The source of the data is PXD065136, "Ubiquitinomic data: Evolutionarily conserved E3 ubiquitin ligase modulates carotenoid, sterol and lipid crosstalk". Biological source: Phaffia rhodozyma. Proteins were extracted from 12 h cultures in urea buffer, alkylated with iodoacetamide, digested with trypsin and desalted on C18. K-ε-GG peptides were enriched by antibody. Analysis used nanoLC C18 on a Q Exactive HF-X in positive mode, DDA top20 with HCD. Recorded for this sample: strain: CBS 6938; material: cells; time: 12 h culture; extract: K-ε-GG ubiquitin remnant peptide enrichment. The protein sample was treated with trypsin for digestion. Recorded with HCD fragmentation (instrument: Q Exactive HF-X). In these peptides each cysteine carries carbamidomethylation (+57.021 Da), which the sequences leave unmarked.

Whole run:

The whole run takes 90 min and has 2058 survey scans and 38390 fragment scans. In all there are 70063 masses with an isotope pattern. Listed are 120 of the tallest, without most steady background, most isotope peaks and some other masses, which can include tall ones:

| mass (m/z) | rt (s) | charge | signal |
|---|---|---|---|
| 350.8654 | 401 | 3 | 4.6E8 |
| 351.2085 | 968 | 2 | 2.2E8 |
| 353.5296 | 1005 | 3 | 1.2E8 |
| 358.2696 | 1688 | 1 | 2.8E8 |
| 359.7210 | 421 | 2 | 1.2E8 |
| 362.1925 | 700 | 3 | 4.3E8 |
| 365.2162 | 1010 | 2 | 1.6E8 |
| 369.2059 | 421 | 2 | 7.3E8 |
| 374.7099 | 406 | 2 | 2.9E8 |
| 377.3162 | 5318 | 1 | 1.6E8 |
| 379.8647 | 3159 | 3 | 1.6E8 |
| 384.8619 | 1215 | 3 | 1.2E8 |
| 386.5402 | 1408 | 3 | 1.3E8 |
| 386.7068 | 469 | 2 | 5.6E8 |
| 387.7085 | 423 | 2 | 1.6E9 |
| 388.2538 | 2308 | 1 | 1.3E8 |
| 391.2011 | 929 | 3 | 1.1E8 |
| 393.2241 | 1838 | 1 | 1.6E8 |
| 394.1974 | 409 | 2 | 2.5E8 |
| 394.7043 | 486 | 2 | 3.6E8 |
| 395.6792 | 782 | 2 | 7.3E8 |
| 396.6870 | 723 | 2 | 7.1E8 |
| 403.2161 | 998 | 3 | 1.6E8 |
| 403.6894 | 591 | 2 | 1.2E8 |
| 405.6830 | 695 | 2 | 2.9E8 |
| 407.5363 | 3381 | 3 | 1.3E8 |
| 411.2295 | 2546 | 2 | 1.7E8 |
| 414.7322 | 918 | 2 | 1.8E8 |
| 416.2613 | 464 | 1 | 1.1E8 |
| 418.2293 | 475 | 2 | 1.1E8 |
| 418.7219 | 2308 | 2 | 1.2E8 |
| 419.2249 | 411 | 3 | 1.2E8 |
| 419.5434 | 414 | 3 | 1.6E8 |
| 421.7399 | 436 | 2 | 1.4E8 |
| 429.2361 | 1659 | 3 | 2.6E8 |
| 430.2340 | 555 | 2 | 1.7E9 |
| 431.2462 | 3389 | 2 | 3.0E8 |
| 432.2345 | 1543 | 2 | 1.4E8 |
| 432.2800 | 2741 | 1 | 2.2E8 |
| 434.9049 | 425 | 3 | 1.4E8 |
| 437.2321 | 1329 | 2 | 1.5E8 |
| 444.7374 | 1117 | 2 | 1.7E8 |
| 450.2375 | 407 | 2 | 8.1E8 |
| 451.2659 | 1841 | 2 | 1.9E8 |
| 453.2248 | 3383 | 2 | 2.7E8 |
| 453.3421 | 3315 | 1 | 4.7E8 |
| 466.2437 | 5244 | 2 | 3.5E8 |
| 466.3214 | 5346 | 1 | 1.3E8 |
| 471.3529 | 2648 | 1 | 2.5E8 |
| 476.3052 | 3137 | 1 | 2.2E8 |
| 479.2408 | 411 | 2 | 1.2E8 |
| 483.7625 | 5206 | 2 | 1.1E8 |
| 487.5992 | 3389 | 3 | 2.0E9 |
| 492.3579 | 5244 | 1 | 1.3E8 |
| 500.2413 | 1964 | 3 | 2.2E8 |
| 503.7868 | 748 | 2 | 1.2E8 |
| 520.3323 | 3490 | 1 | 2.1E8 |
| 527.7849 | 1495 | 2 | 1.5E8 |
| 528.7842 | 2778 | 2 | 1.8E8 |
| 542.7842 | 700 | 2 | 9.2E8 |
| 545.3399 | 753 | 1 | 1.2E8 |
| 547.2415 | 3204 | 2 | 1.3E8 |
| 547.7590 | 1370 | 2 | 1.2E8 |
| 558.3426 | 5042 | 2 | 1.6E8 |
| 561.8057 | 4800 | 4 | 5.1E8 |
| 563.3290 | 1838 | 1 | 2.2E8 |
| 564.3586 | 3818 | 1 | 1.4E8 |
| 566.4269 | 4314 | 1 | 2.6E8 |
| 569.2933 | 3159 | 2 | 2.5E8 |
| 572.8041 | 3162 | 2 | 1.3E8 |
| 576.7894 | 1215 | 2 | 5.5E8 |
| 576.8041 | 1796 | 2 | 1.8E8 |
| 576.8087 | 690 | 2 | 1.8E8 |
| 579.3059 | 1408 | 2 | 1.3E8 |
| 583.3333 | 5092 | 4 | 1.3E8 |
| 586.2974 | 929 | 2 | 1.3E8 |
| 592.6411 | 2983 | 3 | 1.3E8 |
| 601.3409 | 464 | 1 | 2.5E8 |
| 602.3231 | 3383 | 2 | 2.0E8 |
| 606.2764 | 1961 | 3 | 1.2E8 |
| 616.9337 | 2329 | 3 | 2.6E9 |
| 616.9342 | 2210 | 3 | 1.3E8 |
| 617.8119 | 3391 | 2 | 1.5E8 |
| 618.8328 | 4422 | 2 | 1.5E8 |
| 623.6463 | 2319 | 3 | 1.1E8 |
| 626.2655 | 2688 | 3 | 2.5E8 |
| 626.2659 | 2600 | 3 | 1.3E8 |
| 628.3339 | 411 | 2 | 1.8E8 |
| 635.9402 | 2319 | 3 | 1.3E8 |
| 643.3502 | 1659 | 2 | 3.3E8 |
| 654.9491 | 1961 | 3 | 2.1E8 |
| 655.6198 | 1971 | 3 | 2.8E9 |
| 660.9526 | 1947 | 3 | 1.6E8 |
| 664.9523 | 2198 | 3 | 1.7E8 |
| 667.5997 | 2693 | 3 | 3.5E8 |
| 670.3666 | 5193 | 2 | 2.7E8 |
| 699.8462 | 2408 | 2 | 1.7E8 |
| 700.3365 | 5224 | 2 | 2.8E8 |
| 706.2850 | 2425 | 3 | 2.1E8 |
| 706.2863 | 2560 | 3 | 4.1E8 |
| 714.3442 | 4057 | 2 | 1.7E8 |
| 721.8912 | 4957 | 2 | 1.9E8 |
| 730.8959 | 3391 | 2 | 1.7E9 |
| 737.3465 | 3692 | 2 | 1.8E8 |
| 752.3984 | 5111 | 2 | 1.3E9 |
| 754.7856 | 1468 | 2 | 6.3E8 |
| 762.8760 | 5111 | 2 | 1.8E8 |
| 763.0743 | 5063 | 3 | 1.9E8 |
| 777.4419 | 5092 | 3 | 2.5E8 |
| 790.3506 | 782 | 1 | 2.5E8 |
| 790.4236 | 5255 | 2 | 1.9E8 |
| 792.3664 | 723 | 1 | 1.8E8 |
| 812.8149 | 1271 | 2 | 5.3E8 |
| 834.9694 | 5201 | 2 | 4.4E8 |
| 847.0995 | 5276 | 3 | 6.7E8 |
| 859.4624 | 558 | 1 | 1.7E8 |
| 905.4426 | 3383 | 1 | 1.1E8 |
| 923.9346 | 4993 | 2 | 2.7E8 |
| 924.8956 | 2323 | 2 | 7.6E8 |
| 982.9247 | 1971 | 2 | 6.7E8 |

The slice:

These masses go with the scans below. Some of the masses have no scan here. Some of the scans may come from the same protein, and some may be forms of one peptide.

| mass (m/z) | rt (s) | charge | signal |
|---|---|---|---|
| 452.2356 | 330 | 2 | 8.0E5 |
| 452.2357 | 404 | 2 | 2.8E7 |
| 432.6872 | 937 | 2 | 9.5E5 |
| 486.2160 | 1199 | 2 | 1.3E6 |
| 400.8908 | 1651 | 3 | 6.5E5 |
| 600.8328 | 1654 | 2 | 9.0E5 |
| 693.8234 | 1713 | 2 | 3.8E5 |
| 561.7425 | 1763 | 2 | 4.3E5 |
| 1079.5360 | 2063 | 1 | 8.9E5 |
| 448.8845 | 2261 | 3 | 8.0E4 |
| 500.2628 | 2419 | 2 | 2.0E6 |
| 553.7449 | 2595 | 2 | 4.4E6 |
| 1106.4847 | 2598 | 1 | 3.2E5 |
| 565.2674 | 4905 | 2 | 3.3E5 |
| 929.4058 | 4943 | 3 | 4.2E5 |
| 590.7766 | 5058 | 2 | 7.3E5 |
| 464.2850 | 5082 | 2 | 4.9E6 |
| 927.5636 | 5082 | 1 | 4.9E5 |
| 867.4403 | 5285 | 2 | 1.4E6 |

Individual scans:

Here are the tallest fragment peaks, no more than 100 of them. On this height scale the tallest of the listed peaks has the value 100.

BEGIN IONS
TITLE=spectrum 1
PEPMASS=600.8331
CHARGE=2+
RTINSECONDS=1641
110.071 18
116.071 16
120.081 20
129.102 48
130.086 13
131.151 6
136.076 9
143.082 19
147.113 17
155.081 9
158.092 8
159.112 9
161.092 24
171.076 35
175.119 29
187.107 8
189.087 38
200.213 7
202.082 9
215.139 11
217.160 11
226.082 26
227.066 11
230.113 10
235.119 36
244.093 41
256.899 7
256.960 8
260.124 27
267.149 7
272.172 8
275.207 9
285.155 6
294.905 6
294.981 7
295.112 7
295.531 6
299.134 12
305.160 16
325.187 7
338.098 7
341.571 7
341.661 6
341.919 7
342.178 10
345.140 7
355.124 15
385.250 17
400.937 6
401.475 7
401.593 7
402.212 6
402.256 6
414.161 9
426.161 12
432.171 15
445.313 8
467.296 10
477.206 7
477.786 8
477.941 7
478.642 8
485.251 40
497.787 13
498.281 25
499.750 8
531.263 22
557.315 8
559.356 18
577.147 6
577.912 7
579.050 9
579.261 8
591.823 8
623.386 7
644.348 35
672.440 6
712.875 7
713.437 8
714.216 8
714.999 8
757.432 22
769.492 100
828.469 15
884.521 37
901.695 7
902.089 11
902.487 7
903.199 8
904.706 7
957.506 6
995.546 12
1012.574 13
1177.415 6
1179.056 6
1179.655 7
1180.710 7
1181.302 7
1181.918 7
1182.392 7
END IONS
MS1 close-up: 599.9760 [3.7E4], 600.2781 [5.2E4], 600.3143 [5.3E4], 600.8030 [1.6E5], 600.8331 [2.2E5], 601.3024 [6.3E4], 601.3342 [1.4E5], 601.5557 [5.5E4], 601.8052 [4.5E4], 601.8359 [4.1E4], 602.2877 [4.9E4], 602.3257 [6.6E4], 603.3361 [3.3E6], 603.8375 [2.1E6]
Ranked matches:
* STQDPINGLKK, 0.99
Source protein: Pyruvate dehydrogenase E1 component subunit alpha (A0A0F7SLV6, Phaffia rhodozyma)
Ion assignments: y1 at 147.11; y2 at 275.21; y4 at 445.31; y5 at 559.36; y6 at 672.44; y7 at 769.49; y7++ at 385.25; y8 at 884.52; y9 at 1012.57; y10++ at 557.32; b2 at 189.09; b4 at 432.17; y1-H2O at 129.10; y1-NH3 at 130.09; y9-NH3 at 995.55; y9-H2O++ at 497.79; y9-NH3++ at 498.28; b2-H2O at 171.08; b3-H2O at 299.13; b4-H2O at 414.16; a2 at 161.09; precursor-H2O++ at 591.82; internal ING at 285.16; internal PIN at 325.19; internal TQD at 345.14; internal PINGLK at 623.39

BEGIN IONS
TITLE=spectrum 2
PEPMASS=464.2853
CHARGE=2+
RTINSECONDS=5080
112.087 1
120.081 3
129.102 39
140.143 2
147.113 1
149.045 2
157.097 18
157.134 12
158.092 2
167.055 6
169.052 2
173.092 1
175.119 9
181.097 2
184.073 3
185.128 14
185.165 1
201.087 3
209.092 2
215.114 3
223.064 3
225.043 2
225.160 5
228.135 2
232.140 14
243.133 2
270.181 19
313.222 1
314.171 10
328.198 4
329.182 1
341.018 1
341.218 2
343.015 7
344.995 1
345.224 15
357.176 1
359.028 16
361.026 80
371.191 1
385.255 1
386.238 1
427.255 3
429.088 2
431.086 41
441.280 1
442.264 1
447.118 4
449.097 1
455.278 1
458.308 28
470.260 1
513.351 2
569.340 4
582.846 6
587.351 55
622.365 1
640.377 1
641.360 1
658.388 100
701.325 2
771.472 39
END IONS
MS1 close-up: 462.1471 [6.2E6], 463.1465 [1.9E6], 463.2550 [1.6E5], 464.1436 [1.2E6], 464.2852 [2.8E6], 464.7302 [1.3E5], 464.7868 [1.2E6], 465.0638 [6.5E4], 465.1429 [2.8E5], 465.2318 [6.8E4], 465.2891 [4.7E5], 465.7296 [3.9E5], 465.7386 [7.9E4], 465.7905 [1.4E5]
Ranked matches:
* GVIAELLGR, 0.99
Source protein: Pyruvate dehydrogenase E1 component subunit alpha (A0A0F7SLV6, Phaffia rhodozyma)
Ion assignments: y1 at 175.12; y2 at 232.14; y3 at 345.22; y4 at 458.31; y5 at 587.35; y6 at 658.39; y7 at 771.47; y7++ at 386.24; b2 at 157.10; b3 at 270.18; b4 at 341.22; b5 at 470.26; y1-NH3 at 158.09; y2-NH3 at 215.11; y3-NH3 at 328.20; y4-NH3 at 441.28; y5-H2O at 569.34; y6-H2O at 640.38; y6-NH3 at 641.36; a2 at 129.10; a4 at 313.22; a5 at 442.26; precursor-H2O++ at 455.28; internal IA-CO at 157.13; internal AE-CO at 173.09; internal IA at 185.13; internal AE at 201.09; internal EL at 243.13; internal IAE at 314.17; internal IAEL at 427.26; Imm-R-NH3 at 112.09

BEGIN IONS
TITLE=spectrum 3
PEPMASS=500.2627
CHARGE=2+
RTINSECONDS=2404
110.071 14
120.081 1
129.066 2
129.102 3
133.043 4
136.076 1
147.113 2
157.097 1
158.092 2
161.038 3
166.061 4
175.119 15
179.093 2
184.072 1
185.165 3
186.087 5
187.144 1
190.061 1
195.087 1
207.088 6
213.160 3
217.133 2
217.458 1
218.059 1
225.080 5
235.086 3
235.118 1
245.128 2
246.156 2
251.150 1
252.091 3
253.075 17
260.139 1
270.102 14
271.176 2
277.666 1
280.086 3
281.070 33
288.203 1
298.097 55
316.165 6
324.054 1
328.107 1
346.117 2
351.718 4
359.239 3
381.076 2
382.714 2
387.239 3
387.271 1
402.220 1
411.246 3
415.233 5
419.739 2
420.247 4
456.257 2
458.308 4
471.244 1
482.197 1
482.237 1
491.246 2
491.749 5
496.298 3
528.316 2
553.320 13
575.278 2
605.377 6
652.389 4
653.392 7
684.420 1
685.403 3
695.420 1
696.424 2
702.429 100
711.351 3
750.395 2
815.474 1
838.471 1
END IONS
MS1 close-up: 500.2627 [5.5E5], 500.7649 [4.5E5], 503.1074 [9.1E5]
Ranked matches:
* CHPFAVLR, 0.99
Source protein: Pyruvate dehydrogenase E1 component subunit alpha (A0A0F7SLV6, Phaffia rhodozyma)
Ion assignments: y1 at 175.12; y2 at 288.20; y3 at 387.27; y4 at 458.31; y5 at 605.38; y6 at 702.43; y6++ at 351.72; y7++ at 420.25; b2 at 298.10; y1-NH3 at 158.09; y2-NH3 at 271.18; y6-NH3 at 685.40; b2-H2O at 280.09; a1 at 133.04; a2 at 270.10; precursor-NH3++ at 491.75; internal VL-CO at 185.17; internal VL at 213.16; internal PF-CO at 217.13; internal HP at 235.12; internal PF at 245.13; internal PFA at 316.17; internal PFAV at 415.23; internal PFAVL at 528.32; Imm-H at 110.07; Imm-F at 120.08

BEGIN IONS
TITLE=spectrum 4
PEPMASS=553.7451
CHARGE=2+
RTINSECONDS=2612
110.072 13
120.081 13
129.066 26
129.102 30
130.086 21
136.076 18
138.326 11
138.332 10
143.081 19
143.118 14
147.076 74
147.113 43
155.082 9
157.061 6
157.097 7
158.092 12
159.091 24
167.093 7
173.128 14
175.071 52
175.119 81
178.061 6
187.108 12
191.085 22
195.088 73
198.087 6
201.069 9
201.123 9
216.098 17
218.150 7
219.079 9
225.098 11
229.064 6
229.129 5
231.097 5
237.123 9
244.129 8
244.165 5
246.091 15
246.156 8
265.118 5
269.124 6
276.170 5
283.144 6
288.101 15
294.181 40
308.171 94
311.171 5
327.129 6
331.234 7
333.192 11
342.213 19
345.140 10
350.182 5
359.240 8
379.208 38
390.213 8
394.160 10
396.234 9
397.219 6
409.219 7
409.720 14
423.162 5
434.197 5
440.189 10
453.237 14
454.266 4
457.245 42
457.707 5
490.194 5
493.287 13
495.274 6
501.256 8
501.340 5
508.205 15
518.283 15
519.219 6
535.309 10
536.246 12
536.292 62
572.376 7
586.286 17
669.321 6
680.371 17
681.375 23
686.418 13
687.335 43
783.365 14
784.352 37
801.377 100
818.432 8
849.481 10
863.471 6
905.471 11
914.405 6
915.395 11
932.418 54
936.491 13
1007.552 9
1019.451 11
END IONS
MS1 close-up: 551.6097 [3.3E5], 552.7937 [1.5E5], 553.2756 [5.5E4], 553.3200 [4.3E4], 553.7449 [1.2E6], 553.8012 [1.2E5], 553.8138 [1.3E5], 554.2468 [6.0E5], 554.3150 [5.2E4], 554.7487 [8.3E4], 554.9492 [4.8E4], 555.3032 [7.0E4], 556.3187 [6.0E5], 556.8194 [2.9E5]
Ranked matches:
* SSMNTEYFK, 0.99
Source protein: Pyruvate dehydrogenase E1 component subunit alpha (A0A0F7SLV6, Phaffia rhodozyma)
Ion assignments: y1 at 147.11; y2 at 294.18; y3 at 457.25; y4 at 586.29; y5 at 687.34; y6 at 801.38; y7 at 932.42; y8 at 1019.45; b2 at 175.07; y1-H2O at 129.10; y1-NH3 at 130.09; y2-H2O at 276.17; y5-H2O at 669.32; y6-H2O at 783.37; y6-NH3 at 784.35; y7-H2O at 914.41; y7-NH3 at 915.40; y7-H2O++ at 457.71; b2-H2O at 157.06; b3-H2O at 288.10; a2 at 147.08; internal NTE-H2O at 327.13; internal NTE at 345.14; internal TEY at 394.16; internal NTEY at 508.21; Imm-F at 120.08; Imm-Y at 136.08

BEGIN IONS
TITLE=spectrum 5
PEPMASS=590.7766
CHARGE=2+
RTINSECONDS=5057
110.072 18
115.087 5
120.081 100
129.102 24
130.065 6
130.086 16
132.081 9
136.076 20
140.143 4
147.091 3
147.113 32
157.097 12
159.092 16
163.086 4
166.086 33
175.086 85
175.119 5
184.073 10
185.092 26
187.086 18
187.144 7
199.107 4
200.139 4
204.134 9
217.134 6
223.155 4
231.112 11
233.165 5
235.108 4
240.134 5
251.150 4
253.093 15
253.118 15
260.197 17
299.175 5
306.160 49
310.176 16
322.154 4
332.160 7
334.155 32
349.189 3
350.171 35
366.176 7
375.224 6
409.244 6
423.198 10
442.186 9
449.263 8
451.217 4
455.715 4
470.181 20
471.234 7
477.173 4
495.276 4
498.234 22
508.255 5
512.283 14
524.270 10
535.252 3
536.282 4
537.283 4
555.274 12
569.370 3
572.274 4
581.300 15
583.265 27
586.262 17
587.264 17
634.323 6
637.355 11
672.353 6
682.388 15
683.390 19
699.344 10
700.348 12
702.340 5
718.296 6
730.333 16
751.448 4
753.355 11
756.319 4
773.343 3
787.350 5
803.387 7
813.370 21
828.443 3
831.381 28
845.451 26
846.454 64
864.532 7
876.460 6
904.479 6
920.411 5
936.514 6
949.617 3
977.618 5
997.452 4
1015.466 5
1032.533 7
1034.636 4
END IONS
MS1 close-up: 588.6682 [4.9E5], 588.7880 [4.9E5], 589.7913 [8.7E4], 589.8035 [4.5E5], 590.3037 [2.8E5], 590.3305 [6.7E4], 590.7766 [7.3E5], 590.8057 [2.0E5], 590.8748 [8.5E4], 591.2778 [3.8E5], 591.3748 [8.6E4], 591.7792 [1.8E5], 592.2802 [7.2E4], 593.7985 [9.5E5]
Ranked matches:
* GGSMHIFTPSF, 0.99
Source protein: Pyruvate dehydrogenase E1 component subunit alpha (A0A0F7SLV6, Phaffia rhodozyma)
Ion assignments: y1 at 166.09; y2 at 253.12; y3 at 350.17; y4 at 451.22; b5 at 470.18; b6 at 583.27; b7 at 730.33; b8 at 831.38; b10 at 1015.47; y2-H2O at 235.11; y3-H2O at 332.16; b3-H2O at 184.07; b8-H2O at 813.37; b9-H2O++ at 455.72; b10-H2O at 997.45; a5 at 442.19; a6 at 555.27; a7 at 702.34; a8 at 803.39; Imm-H at 110.07; Imm-F at 120.08

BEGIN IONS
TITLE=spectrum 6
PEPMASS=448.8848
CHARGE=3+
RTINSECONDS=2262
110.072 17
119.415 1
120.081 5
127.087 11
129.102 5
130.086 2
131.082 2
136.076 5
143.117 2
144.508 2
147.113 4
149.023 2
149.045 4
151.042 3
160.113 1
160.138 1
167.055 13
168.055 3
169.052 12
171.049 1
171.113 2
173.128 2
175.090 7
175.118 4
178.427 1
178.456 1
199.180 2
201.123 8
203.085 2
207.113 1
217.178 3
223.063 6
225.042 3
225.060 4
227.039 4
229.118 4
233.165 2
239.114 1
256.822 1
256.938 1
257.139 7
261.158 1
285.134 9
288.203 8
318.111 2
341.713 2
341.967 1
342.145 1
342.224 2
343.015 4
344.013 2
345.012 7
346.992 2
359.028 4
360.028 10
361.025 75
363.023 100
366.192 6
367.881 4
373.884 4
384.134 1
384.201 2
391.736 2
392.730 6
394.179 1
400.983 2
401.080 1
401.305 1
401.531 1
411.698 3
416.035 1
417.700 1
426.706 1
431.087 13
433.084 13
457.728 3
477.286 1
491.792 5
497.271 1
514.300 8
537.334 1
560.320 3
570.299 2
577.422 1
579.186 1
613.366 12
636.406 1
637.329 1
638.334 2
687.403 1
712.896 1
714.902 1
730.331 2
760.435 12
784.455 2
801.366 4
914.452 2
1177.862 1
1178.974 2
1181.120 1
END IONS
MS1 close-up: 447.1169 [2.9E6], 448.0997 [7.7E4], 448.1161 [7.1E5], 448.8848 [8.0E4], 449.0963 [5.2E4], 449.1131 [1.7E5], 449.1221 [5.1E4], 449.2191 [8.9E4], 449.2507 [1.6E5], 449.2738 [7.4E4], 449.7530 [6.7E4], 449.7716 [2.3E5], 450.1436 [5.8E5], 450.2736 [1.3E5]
Ranked matches:
* AMDILACHQASK, 0.90
Source protein: Pyruvate dehydrogenase E1 component subunit alpha (A0A0F7SLV6, Phaffia rhodozyma)
Ion assignments: y1 at 147.11; y5 at 570.30; y6 at 730.33; y7 at 801.37; y8 at 914.45; y8++ at 457.73; b2 at 203.09; b3 at 318.11; y1-H2O at 129.10; y1-NH3 at 130.09; a2 at 175.09; Imm-H at 110.07

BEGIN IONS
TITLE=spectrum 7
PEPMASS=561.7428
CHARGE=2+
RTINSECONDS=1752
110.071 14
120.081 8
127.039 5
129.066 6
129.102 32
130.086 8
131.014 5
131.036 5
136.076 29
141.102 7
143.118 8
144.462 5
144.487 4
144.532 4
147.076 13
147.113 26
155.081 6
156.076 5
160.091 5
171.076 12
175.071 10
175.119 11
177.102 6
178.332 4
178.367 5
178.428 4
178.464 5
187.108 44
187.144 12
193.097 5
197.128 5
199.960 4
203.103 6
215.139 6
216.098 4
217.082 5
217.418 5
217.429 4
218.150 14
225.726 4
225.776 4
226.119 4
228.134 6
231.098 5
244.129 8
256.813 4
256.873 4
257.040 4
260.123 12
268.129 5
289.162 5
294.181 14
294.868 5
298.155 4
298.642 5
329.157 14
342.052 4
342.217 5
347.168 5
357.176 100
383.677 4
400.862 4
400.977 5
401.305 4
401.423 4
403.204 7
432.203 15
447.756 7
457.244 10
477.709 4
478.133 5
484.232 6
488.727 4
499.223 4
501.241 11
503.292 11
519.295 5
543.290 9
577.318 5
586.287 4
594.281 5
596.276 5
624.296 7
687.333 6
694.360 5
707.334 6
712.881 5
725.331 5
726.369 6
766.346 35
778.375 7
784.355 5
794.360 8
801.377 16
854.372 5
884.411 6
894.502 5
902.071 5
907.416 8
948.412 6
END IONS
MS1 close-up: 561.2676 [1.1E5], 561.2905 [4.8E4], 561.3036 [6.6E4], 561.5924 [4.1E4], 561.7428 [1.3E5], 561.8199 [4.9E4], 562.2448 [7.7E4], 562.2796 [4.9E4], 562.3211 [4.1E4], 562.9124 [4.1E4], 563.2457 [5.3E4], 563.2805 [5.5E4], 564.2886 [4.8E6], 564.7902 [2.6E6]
Relative to scan 4, this peptide measures about 16.00 Da heavier. The peaks in common include that scan's b2, y1, y2, y3, y4, y5 and y6. Shifted by that mass: scan 4's y7 to 948.41.
Ranked matches:
* SSM[Oxidation]NTEYFK, 0.99
Source protein: Pyruvate dehydrogenase E1 component subunit alpha (A0A0F7SLV6, Phaffia rhodozyma)
Ion assignments: y1 at 147.11; y2 at 294.18; y3 at 457.24; y4 at 586.29; y5 at 687.33; y6 at 801.38; y7 at 948.41; b2 at 175.07; y1-H2O at 129.10; y1-NH3 at 130.09; y6-NH3 at 784.36; y7-CH4SO at 884.41; a2 at 147.08; Imm-F at 120.08; Imm-Y at 136.08

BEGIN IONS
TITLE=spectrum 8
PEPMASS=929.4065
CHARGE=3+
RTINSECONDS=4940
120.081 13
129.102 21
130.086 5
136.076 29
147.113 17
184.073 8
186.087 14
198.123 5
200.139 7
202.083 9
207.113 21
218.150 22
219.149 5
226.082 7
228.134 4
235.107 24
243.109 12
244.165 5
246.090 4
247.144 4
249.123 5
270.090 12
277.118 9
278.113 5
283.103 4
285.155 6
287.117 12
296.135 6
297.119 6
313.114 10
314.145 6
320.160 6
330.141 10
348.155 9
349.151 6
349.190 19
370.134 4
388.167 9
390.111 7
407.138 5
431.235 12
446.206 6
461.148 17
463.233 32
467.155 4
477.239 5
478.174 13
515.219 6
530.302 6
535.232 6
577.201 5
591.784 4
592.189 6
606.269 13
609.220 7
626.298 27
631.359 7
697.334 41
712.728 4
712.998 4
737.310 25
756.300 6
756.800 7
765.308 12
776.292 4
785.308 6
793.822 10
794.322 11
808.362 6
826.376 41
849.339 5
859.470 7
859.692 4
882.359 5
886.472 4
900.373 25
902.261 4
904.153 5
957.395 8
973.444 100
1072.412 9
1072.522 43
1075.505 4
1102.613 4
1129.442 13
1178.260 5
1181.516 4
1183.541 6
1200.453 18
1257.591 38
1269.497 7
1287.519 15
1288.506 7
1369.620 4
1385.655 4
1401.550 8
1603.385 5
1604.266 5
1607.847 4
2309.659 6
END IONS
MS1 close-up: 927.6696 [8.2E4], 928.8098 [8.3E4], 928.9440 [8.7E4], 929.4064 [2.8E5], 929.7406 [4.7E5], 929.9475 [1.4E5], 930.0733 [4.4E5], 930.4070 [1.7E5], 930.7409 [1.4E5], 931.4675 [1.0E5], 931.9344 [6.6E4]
Ranked matches:
* KCT[Dehydrated]FAM[Oxidation]YGDGASNQGQVFEAYNMAK, 0.85
* other, 0.15
Source protein: Pyruvate dehydrogenase E1 component subunit alpha (A0A0F7SLV6, Phaffia rhodozyma)
Ion assignments: y1 at 147.11; y2 at 218.15; y3 at 349.19; y4 at 463.23; y5 at 626.30; y6 at 697.33; y7 at 826.38; y8 at 973.44; y9 at 1072.52; y11 at 1257.59; y12 at 1385.66; b6 at 737.31; b7 at 900.37; b8 at 957.40; b9 at 1072.41; b10 at 1129.44; b12 at 1287.52; b13 at 1401.55; b14++ at 765.31; b15++ at 793.82; y1-H2O at 129.10; y1-NH3 at 130.09; y2-H2O at 200.14; y4-NH3 at 446.21; y7-H2O at 808.36; y10-NH3 at 1183.54; y10-H2O++ at 591.78; b7-H2O at 882.36; b12-H2O at 1269.50; b14-H2O++ at 756.30; b14-NH3++ at 756.80; b15-NH3++ at 785.31; b16-NH3++ at 849.34; internal SN-H2O at 184.07; internal QG at 186.09; internal SN at 202.08; internal AY-CO at 207.11; internal VF-CO at 219.15; internal QV at 228.13; internal AY at 235.11; internal NQ at 243.11; internal NM at 246.09; internal VF at 247.14; internal FE-CO at 249.12; internal FE at 277.12; internal YN at 278.11; internal GQV at 285.16; internal QGQ at 314.15; internal SNQ at 330.14; internal FEA at 348.16; internal AYN at 349.15; Imm-F at 120.08; Imm-Y at 136.08; b15++ iso1 at 794.32

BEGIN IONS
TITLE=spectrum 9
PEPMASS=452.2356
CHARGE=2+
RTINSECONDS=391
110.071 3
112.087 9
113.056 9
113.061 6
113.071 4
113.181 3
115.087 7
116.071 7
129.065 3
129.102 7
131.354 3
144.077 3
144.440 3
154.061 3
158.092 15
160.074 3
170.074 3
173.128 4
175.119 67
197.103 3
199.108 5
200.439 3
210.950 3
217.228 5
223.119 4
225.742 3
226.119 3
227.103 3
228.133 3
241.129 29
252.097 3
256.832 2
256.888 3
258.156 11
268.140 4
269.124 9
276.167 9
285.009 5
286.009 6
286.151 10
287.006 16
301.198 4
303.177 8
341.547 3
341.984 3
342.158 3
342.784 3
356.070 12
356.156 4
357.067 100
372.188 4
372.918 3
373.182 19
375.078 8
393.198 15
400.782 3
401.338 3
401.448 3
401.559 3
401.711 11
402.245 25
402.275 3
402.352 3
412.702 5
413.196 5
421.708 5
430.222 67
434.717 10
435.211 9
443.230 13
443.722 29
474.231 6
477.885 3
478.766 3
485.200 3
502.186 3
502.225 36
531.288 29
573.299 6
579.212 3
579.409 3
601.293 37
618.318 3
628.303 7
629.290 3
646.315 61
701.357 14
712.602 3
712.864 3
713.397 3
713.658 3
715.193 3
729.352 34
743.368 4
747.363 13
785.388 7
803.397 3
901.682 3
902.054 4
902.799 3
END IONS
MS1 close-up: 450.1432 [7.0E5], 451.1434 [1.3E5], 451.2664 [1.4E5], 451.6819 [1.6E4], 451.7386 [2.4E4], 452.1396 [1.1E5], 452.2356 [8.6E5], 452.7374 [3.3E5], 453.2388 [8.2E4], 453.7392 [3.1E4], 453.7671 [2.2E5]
Ranked matches:
* TRDEVQR, 0.99
Source protein: Pyruvate dehydrogenase E1 component subunit alpha (A0A0F7SLV6, Phaffia rhodozyma)
Ion assignments: y1 at 175.12; y2 at 303.18; y3 at 402.25; y4 at 531.29; y5 at 646.32; y6++ at 401.71; b2 at 258.16; b3 at 373.18; b4 at 502.23; b5 at 601.29; b6 at 729.35; y1-NH3 at 158.09; y2-NH3 at 286.15; y5-H2O at 628.30; y5-NH3 at 629.29; y6-NH3 at 785.39; y6-NH3++ at 393.20; b2-NH3 at 241.13; b3-NH3 at 356.16; b4-NH3 at 485.20; a4 at 474.23; a5 at 573.30; a6 at 701.36; precursor-H2O++ at 443.23; precursor-NH3++ at 443.72; internal VQ at 228.13; Imm-R-NH3 at 112.09

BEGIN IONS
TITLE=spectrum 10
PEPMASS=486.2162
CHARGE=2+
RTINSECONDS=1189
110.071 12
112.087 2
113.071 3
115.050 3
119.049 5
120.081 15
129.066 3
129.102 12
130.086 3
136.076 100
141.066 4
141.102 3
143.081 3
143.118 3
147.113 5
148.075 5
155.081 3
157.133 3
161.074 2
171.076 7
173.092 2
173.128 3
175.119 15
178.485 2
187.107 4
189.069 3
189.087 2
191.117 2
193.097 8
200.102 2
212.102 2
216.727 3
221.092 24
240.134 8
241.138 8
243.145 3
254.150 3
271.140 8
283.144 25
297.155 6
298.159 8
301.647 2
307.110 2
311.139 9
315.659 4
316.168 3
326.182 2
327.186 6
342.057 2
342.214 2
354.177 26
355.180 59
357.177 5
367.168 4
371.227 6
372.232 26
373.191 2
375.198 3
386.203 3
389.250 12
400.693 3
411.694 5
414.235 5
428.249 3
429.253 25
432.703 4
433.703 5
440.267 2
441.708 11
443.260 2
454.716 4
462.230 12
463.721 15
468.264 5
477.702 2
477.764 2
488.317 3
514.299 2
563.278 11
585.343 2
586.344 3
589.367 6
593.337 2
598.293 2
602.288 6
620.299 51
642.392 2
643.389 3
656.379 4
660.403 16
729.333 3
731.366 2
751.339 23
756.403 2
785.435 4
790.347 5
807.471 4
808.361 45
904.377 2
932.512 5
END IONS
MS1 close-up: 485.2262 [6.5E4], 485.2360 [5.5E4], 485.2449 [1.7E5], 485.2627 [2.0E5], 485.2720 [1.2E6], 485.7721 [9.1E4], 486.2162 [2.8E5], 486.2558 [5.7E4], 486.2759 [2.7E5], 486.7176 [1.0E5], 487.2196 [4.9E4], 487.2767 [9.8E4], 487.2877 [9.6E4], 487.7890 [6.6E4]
Ranked matches:
* YGMGTSAER, 0.99
Source protein: Pyruvate dehydrogenase E1 component subunit alpha (A0A0F7SLV6, Phaffia rhodozyma)
Ion assignments: y1 at 175.12; y3 at 375.20; y4 at 462.23; y5 at 563.28; y6 at 620.30; y7 at 751.34; y8 at 808.36; b2 at 221.09; y6-H2O at 602.29; y6-H2O++ at 301.65; y7-H2O++ at 367.17; y8-H2O at 790.35; a2 at 193.10; precursor-NH3++ at 477.70; Imm-R-NH3 at 112.09; Imm-Y at 136.08

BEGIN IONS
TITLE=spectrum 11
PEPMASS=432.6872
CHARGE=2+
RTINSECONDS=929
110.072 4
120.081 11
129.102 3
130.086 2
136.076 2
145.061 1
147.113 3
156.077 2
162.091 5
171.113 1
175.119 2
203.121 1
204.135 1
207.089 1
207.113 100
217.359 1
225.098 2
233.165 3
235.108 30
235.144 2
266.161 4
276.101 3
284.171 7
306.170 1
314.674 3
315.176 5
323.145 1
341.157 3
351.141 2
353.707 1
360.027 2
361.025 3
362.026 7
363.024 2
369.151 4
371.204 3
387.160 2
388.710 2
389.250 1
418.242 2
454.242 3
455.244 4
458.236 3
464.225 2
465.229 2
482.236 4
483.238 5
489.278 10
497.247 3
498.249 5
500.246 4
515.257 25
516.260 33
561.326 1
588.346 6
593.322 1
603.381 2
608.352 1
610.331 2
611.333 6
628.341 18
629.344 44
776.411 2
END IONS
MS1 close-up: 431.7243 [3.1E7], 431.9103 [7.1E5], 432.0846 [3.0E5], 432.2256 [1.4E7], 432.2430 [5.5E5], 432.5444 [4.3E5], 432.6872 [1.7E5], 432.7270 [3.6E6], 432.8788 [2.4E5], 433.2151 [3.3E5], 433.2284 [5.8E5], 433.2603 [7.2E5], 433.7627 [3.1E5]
Ranked matches: unknown

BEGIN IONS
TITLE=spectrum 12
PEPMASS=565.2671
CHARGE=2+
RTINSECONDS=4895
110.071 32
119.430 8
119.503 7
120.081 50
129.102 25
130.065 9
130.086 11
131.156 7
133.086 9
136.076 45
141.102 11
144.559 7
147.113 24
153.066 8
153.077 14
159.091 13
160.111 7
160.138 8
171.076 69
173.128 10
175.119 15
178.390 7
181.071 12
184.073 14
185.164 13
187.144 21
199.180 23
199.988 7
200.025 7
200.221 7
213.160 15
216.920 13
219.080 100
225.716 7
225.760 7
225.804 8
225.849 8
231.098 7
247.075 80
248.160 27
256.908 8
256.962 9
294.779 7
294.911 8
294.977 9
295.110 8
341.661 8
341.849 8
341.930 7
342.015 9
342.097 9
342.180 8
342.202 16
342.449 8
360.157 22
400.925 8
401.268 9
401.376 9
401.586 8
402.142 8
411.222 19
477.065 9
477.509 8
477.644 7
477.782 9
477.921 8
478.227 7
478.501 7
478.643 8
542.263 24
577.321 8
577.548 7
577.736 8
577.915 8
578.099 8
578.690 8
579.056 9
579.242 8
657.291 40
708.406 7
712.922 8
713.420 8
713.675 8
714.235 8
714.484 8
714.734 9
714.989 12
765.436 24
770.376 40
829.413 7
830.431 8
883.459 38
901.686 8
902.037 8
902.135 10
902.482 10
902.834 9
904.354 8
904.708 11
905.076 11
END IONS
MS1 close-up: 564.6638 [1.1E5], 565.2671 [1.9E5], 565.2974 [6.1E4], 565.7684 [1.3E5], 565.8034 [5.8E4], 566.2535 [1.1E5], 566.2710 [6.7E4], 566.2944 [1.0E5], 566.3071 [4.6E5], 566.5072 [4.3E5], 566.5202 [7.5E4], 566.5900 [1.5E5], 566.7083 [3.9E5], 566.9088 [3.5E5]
Ranked matches:
* DMLIDMYTK, 0.99
Source protein: Pyruvate dehydrogenase E1 component subunit alpha (A0A0F7SLV6, Phaffia rhodozyma)
Ion assignments: y1 at 147.11; y2 at 248.16; y3 at 411.22; y4 at 542.26; y5 at 657.29; y6 at 770.38; y7 at 883.46; b2 at 247.08; b3 at 360.16; y1-H2O at 129.10; y1-NH3 at 130.09; a2 at 219.08; internal LID at 342.20; Imm-Y at 136.08

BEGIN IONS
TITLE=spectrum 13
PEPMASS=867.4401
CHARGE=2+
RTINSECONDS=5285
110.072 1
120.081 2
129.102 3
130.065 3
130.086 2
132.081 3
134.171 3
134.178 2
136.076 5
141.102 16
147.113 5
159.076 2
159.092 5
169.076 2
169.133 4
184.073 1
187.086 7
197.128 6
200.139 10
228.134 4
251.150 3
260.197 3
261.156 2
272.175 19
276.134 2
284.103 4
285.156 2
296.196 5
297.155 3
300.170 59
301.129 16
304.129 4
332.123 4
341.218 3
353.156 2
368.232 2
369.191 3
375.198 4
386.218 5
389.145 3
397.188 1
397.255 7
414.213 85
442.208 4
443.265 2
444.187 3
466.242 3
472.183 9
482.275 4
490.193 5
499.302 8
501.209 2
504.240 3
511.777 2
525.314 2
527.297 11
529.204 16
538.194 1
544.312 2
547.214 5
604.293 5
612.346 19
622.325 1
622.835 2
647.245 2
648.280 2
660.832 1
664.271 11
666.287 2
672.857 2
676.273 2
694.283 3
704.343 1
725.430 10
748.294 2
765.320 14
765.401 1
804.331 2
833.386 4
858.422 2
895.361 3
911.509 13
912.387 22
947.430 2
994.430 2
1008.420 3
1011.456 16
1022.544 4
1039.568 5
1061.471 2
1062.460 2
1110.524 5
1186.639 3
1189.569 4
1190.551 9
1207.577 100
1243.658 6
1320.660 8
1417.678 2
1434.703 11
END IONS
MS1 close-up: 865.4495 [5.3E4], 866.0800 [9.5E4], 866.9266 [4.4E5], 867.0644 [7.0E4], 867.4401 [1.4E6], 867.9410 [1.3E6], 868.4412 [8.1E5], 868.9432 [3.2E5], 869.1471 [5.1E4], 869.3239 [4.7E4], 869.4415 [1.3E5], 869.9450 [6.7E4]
Ranked matches:
* LWNLPVVFTCENNK, 0.99
Source protein: Pyruvate dehydrogenase E1 component subunit alpha (A0A0F7SLV6, Phaffia rhodozyma)
Ion assignments: y1 at 147.11; y2 at 261.16; y3 at 375.20; y4 at 504.24; y5 at 664.27; y6 at 765.32; y7 at 912.39; y8 at 1011.46; y9 at 1110.52; y10 at 1207.58; y10++ at 604.29; y11 at 1320.66; y11++ at 660.83; y12 at 1434.70; b2 at 300.17; b3 at 414.21; b4 at 527.30; y1-H2O at 129.10; y1-NH3 at 130.09; y5-NH3 at 647.25; y6-NH3 at 748.29; y7-NH3 at 895.36; y8-NH3 at 994.43; y10-H2O at 1189.57; y10-NH3 at 1190.55; y12-NH3 at 1417.68; b3-NH3 at 397.19; a2 at 272.18; a3 at 386.22; a4 at 499.30; internal PV-CO at 169.13; internal PV at 197.13; internal NL-CO at 200.14; internal NL at 228.13; internal PVV at 296.20; internal WN at 301.13; internal PVVF at 443.27; internal FTCE at 538.19; internal PVVFT at 544.31; internal PVVFTC at 704.34; Imm-F at 120.08; Imm-W at 159.09

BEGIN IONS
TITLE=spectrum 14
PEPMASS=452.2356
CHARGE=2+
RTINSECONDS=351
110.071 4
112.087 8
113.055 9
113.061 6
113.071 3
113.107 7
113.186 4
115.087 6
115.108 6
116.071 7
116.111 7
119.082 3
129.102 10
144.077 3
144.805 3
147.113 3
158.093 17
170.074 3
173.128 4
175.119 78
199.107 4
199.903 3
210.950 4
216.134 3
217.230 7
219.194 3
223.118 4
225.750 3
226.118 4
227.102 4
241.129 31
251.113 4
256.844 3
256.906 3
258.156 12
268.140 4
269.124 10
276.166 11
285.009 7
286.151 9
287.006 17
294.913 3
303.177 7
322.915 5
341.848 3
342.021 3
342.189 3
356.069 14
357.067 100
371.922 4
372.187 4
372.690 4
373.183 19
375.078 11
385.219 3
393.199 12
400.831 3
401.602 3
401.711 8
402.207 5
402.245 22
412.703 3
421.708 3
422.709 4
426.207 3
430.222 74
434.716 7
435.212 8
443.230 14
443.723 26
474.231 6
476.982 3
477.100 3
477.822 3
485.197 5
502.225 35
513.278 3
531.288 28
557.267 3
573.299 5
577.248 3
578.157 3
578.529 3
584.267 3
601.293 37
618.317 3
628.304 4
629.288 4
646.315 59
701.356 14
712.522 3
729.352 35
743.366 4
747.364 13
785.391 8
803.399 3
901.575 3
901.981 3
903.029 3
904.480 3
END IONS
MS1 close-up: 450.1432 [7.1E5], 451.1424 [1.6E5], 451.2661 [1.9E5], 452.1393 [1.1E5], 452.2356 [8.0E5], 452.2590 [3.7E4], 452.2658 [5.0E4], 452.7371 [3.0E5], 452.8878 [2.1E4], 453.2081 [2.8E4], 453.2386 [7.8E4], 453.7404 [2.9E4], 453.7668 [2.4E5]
Same precursor as scan 9. Recurring here: that scan's b5, b6, y1, y2, y3, y4, y5 and y6++.
Ranked matches:
* TRDEVQR, 0.99
Source protein: Pyruvate dehydrogenase E1 component subunit alpha (A0A0F7SLV6, Phaffia rhodozyma)
Ion assignments: y1 at 175.12; y2 at 303.18; y3 at 402.25; y4 at 531.29; y5 at 646.32; y6++ at 401.71; b2 at 258.16; b3 at 373.18; b4 at 502.23; b5 at 601.29; b6 at 729.35; y1-NH3 at 158.09; y2-NH3 at 286.15; y3-NH3 at 385.22; y4-H2O at 513.28; y5-H2O at 628.30; y5-NH3 at 629.29; y6-NH3 at 785.39; y6-NH3++ at 393.20; b2-NH3 at 241.13; b4-NH3 at 485.20; b5-NH3 at 584.27; a4 at 474.23; a5 at 573.30; a6 at 701.36; precursor-H2O++ at 443.23; precursor-NH3++ at 443.72; Imm-R-NH3 at 112.09

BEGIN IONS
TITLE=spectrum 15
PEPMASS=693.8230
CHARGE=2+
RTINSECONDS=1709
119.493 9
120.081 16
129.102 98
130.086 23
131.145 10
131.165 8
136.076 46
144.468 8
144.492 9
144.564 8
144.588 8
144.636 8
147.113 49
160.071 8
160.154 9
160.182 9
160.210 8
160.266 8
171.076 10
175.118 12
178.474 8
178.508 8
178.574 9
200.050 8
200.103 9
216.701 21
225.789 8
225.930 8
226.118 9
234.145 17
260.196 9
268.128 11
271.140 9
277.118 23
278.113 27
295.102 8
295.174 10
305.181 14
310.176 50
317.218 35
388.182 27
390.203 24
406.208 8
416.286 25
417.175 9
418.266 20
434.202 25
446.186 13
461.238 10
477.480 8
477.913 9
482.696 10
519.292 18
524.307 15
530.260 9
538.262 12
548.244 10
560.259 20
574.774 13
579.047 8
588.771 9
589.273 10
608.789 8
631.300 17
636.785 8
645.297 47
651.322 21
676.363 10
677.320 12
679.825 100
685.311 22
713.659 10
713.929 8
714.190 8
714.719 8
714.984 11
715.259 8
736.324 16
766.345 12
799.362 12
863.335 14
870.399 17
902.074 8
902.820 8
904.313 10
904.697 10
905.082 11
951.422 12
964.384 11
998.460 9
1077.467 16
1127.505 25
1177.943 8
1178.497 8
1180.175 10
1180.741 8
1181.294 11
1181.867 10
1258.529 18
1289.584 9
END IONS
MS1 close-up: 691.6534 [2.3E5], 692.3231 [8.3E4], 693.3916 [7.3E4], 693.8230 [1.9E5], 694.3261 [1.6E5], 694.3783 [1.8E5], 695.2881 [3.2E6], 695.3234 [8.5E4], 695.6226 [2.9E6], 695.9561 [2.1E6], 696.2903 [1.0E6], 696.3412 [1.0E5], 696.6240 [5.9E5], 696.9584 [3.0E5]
Ranked matches:
* KMEQACDTLYK, 0.99
Source protein: Pyruvate dehydrogenase E1 component subunit alpha (A0A0F7SLV6, Phaffia rhodozyma)
Ion assignments: y1 at 147.11; y2 at 310.18; y4 at 524.31; y6 at 799.36; y7 at 870.40; y8 at 998.46; y9 at 1127.51; y10 at 1258.53; b7 at 863.34; b8 at 964.38; b8++ at 482.70; b9 at 1077.47; y1-H2O at 129.10; y1-NH3 at 130.09; precursor-NH3++ at 685.31; Imm-Y at 136.08

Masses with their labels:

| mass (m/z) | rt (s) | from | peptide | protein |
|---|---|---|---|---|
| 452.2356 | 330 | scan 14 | TRDEVQR | Pyruvate dehydrogenase E1 component subunit alpha (A0A0F7SLV6) |
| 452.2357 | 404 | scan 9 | TRDEVQR | Pyruvate dehydrogenase E1 component subunit alpha (A0A0F7SLV6) |
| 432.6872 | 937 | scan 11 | unknown | - |
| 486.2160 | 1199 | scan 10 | YGMGTSAER | Pyruvate dehydrogenase E1 component subunit alpha (A0A0F7SLV6) |
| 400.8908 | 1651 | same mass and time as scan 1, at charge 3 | STQDPINGLKK | Pyruvate dehydrogenase E1 component subunit alpha (A0A0F7SLV6) |
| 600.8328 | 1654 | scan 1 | STQDPINGLKK | Pyruvate dehydrogenase E1 component subunit alpha (A0A0F7SLV6) |
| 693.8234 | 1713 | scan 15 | KMEQACDTLYK | Pyruvate dehydrogenase E1 component subunit alpha (A0A0F7SLV6) |
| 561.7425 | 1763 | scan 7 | SSM[Oxidation]NTEYFK | Pyruvate dehydrogenase E1 component subunit alpha (A0A0F7SLV6) |
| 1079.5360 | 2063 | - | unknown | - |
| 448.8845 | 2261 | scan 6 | AMDILACHQASK | Pyruvate dehydrogenase E1 component subunit alpha (A0A0F7SLV6) |
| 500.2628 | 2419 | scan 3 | CHPFAVLR | Pyruvate dehydrogenase E1 component subunit alpha (A0A0F7SLV6) |
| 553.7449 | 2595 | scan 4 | SSMNTEYFK | Pyruvate dehydrogenase E1 component subunit alpha (A0A0F7SLV6) |
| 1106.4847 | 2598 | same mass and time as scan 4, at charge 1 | SSMNTEYFK | Pyruvate dehydrogenase E1 component subunit alpha (A0A0F7SLV6) |
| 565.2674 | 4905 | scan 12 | DMLIDMYTK | Pyruvate dehydrogenase E1 component subunit alpha (A0A0F7SLV6) |
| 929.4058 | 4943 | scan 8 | KCT[Dehydrated]FAM[Oxidation]YGDGASNQGQVFEAYNMAK | Pyruvate dehydrogenase E1 component subunit alpha (A0A0F7SLV6) |
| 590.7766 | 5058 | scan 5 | GGSMHIFTPSF | Pyruvate dehydrogenase E1 component subunit alpha (A0A0F7SLV6) |
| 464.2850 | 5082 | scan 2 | GVIAELLGR | Pyruvate dehydrogenase E1 component subunit alpha (A0A0F7SLV6) |
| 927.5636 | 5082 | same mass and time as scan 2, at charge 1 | GVIAELLGR | Pyruvate dehydrogenase E1 component subunit alpha (A0A0F7SLV6) |
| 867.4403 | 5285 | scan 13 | LWNLPVVFTCENNK | Pyruvate dehydrogenase E1 component subunit alpha (A0A0F7SLV6) |

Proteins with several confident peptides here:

- Scans 1, 2, 3, 4, 5, 6, 7, 8, 9, 10, 12, 13, 14 and 15: 12 peptides of Pyruvate dehydrogenase E1 component subunit alpha (A0A0F7SLV6, Phaffia rhodozyma). These scans cover residues 73-81, 87-97, 134-141, 147-155, 164-174, 202-258, 270-281, 317-323 and 326-336 of its 404 residues.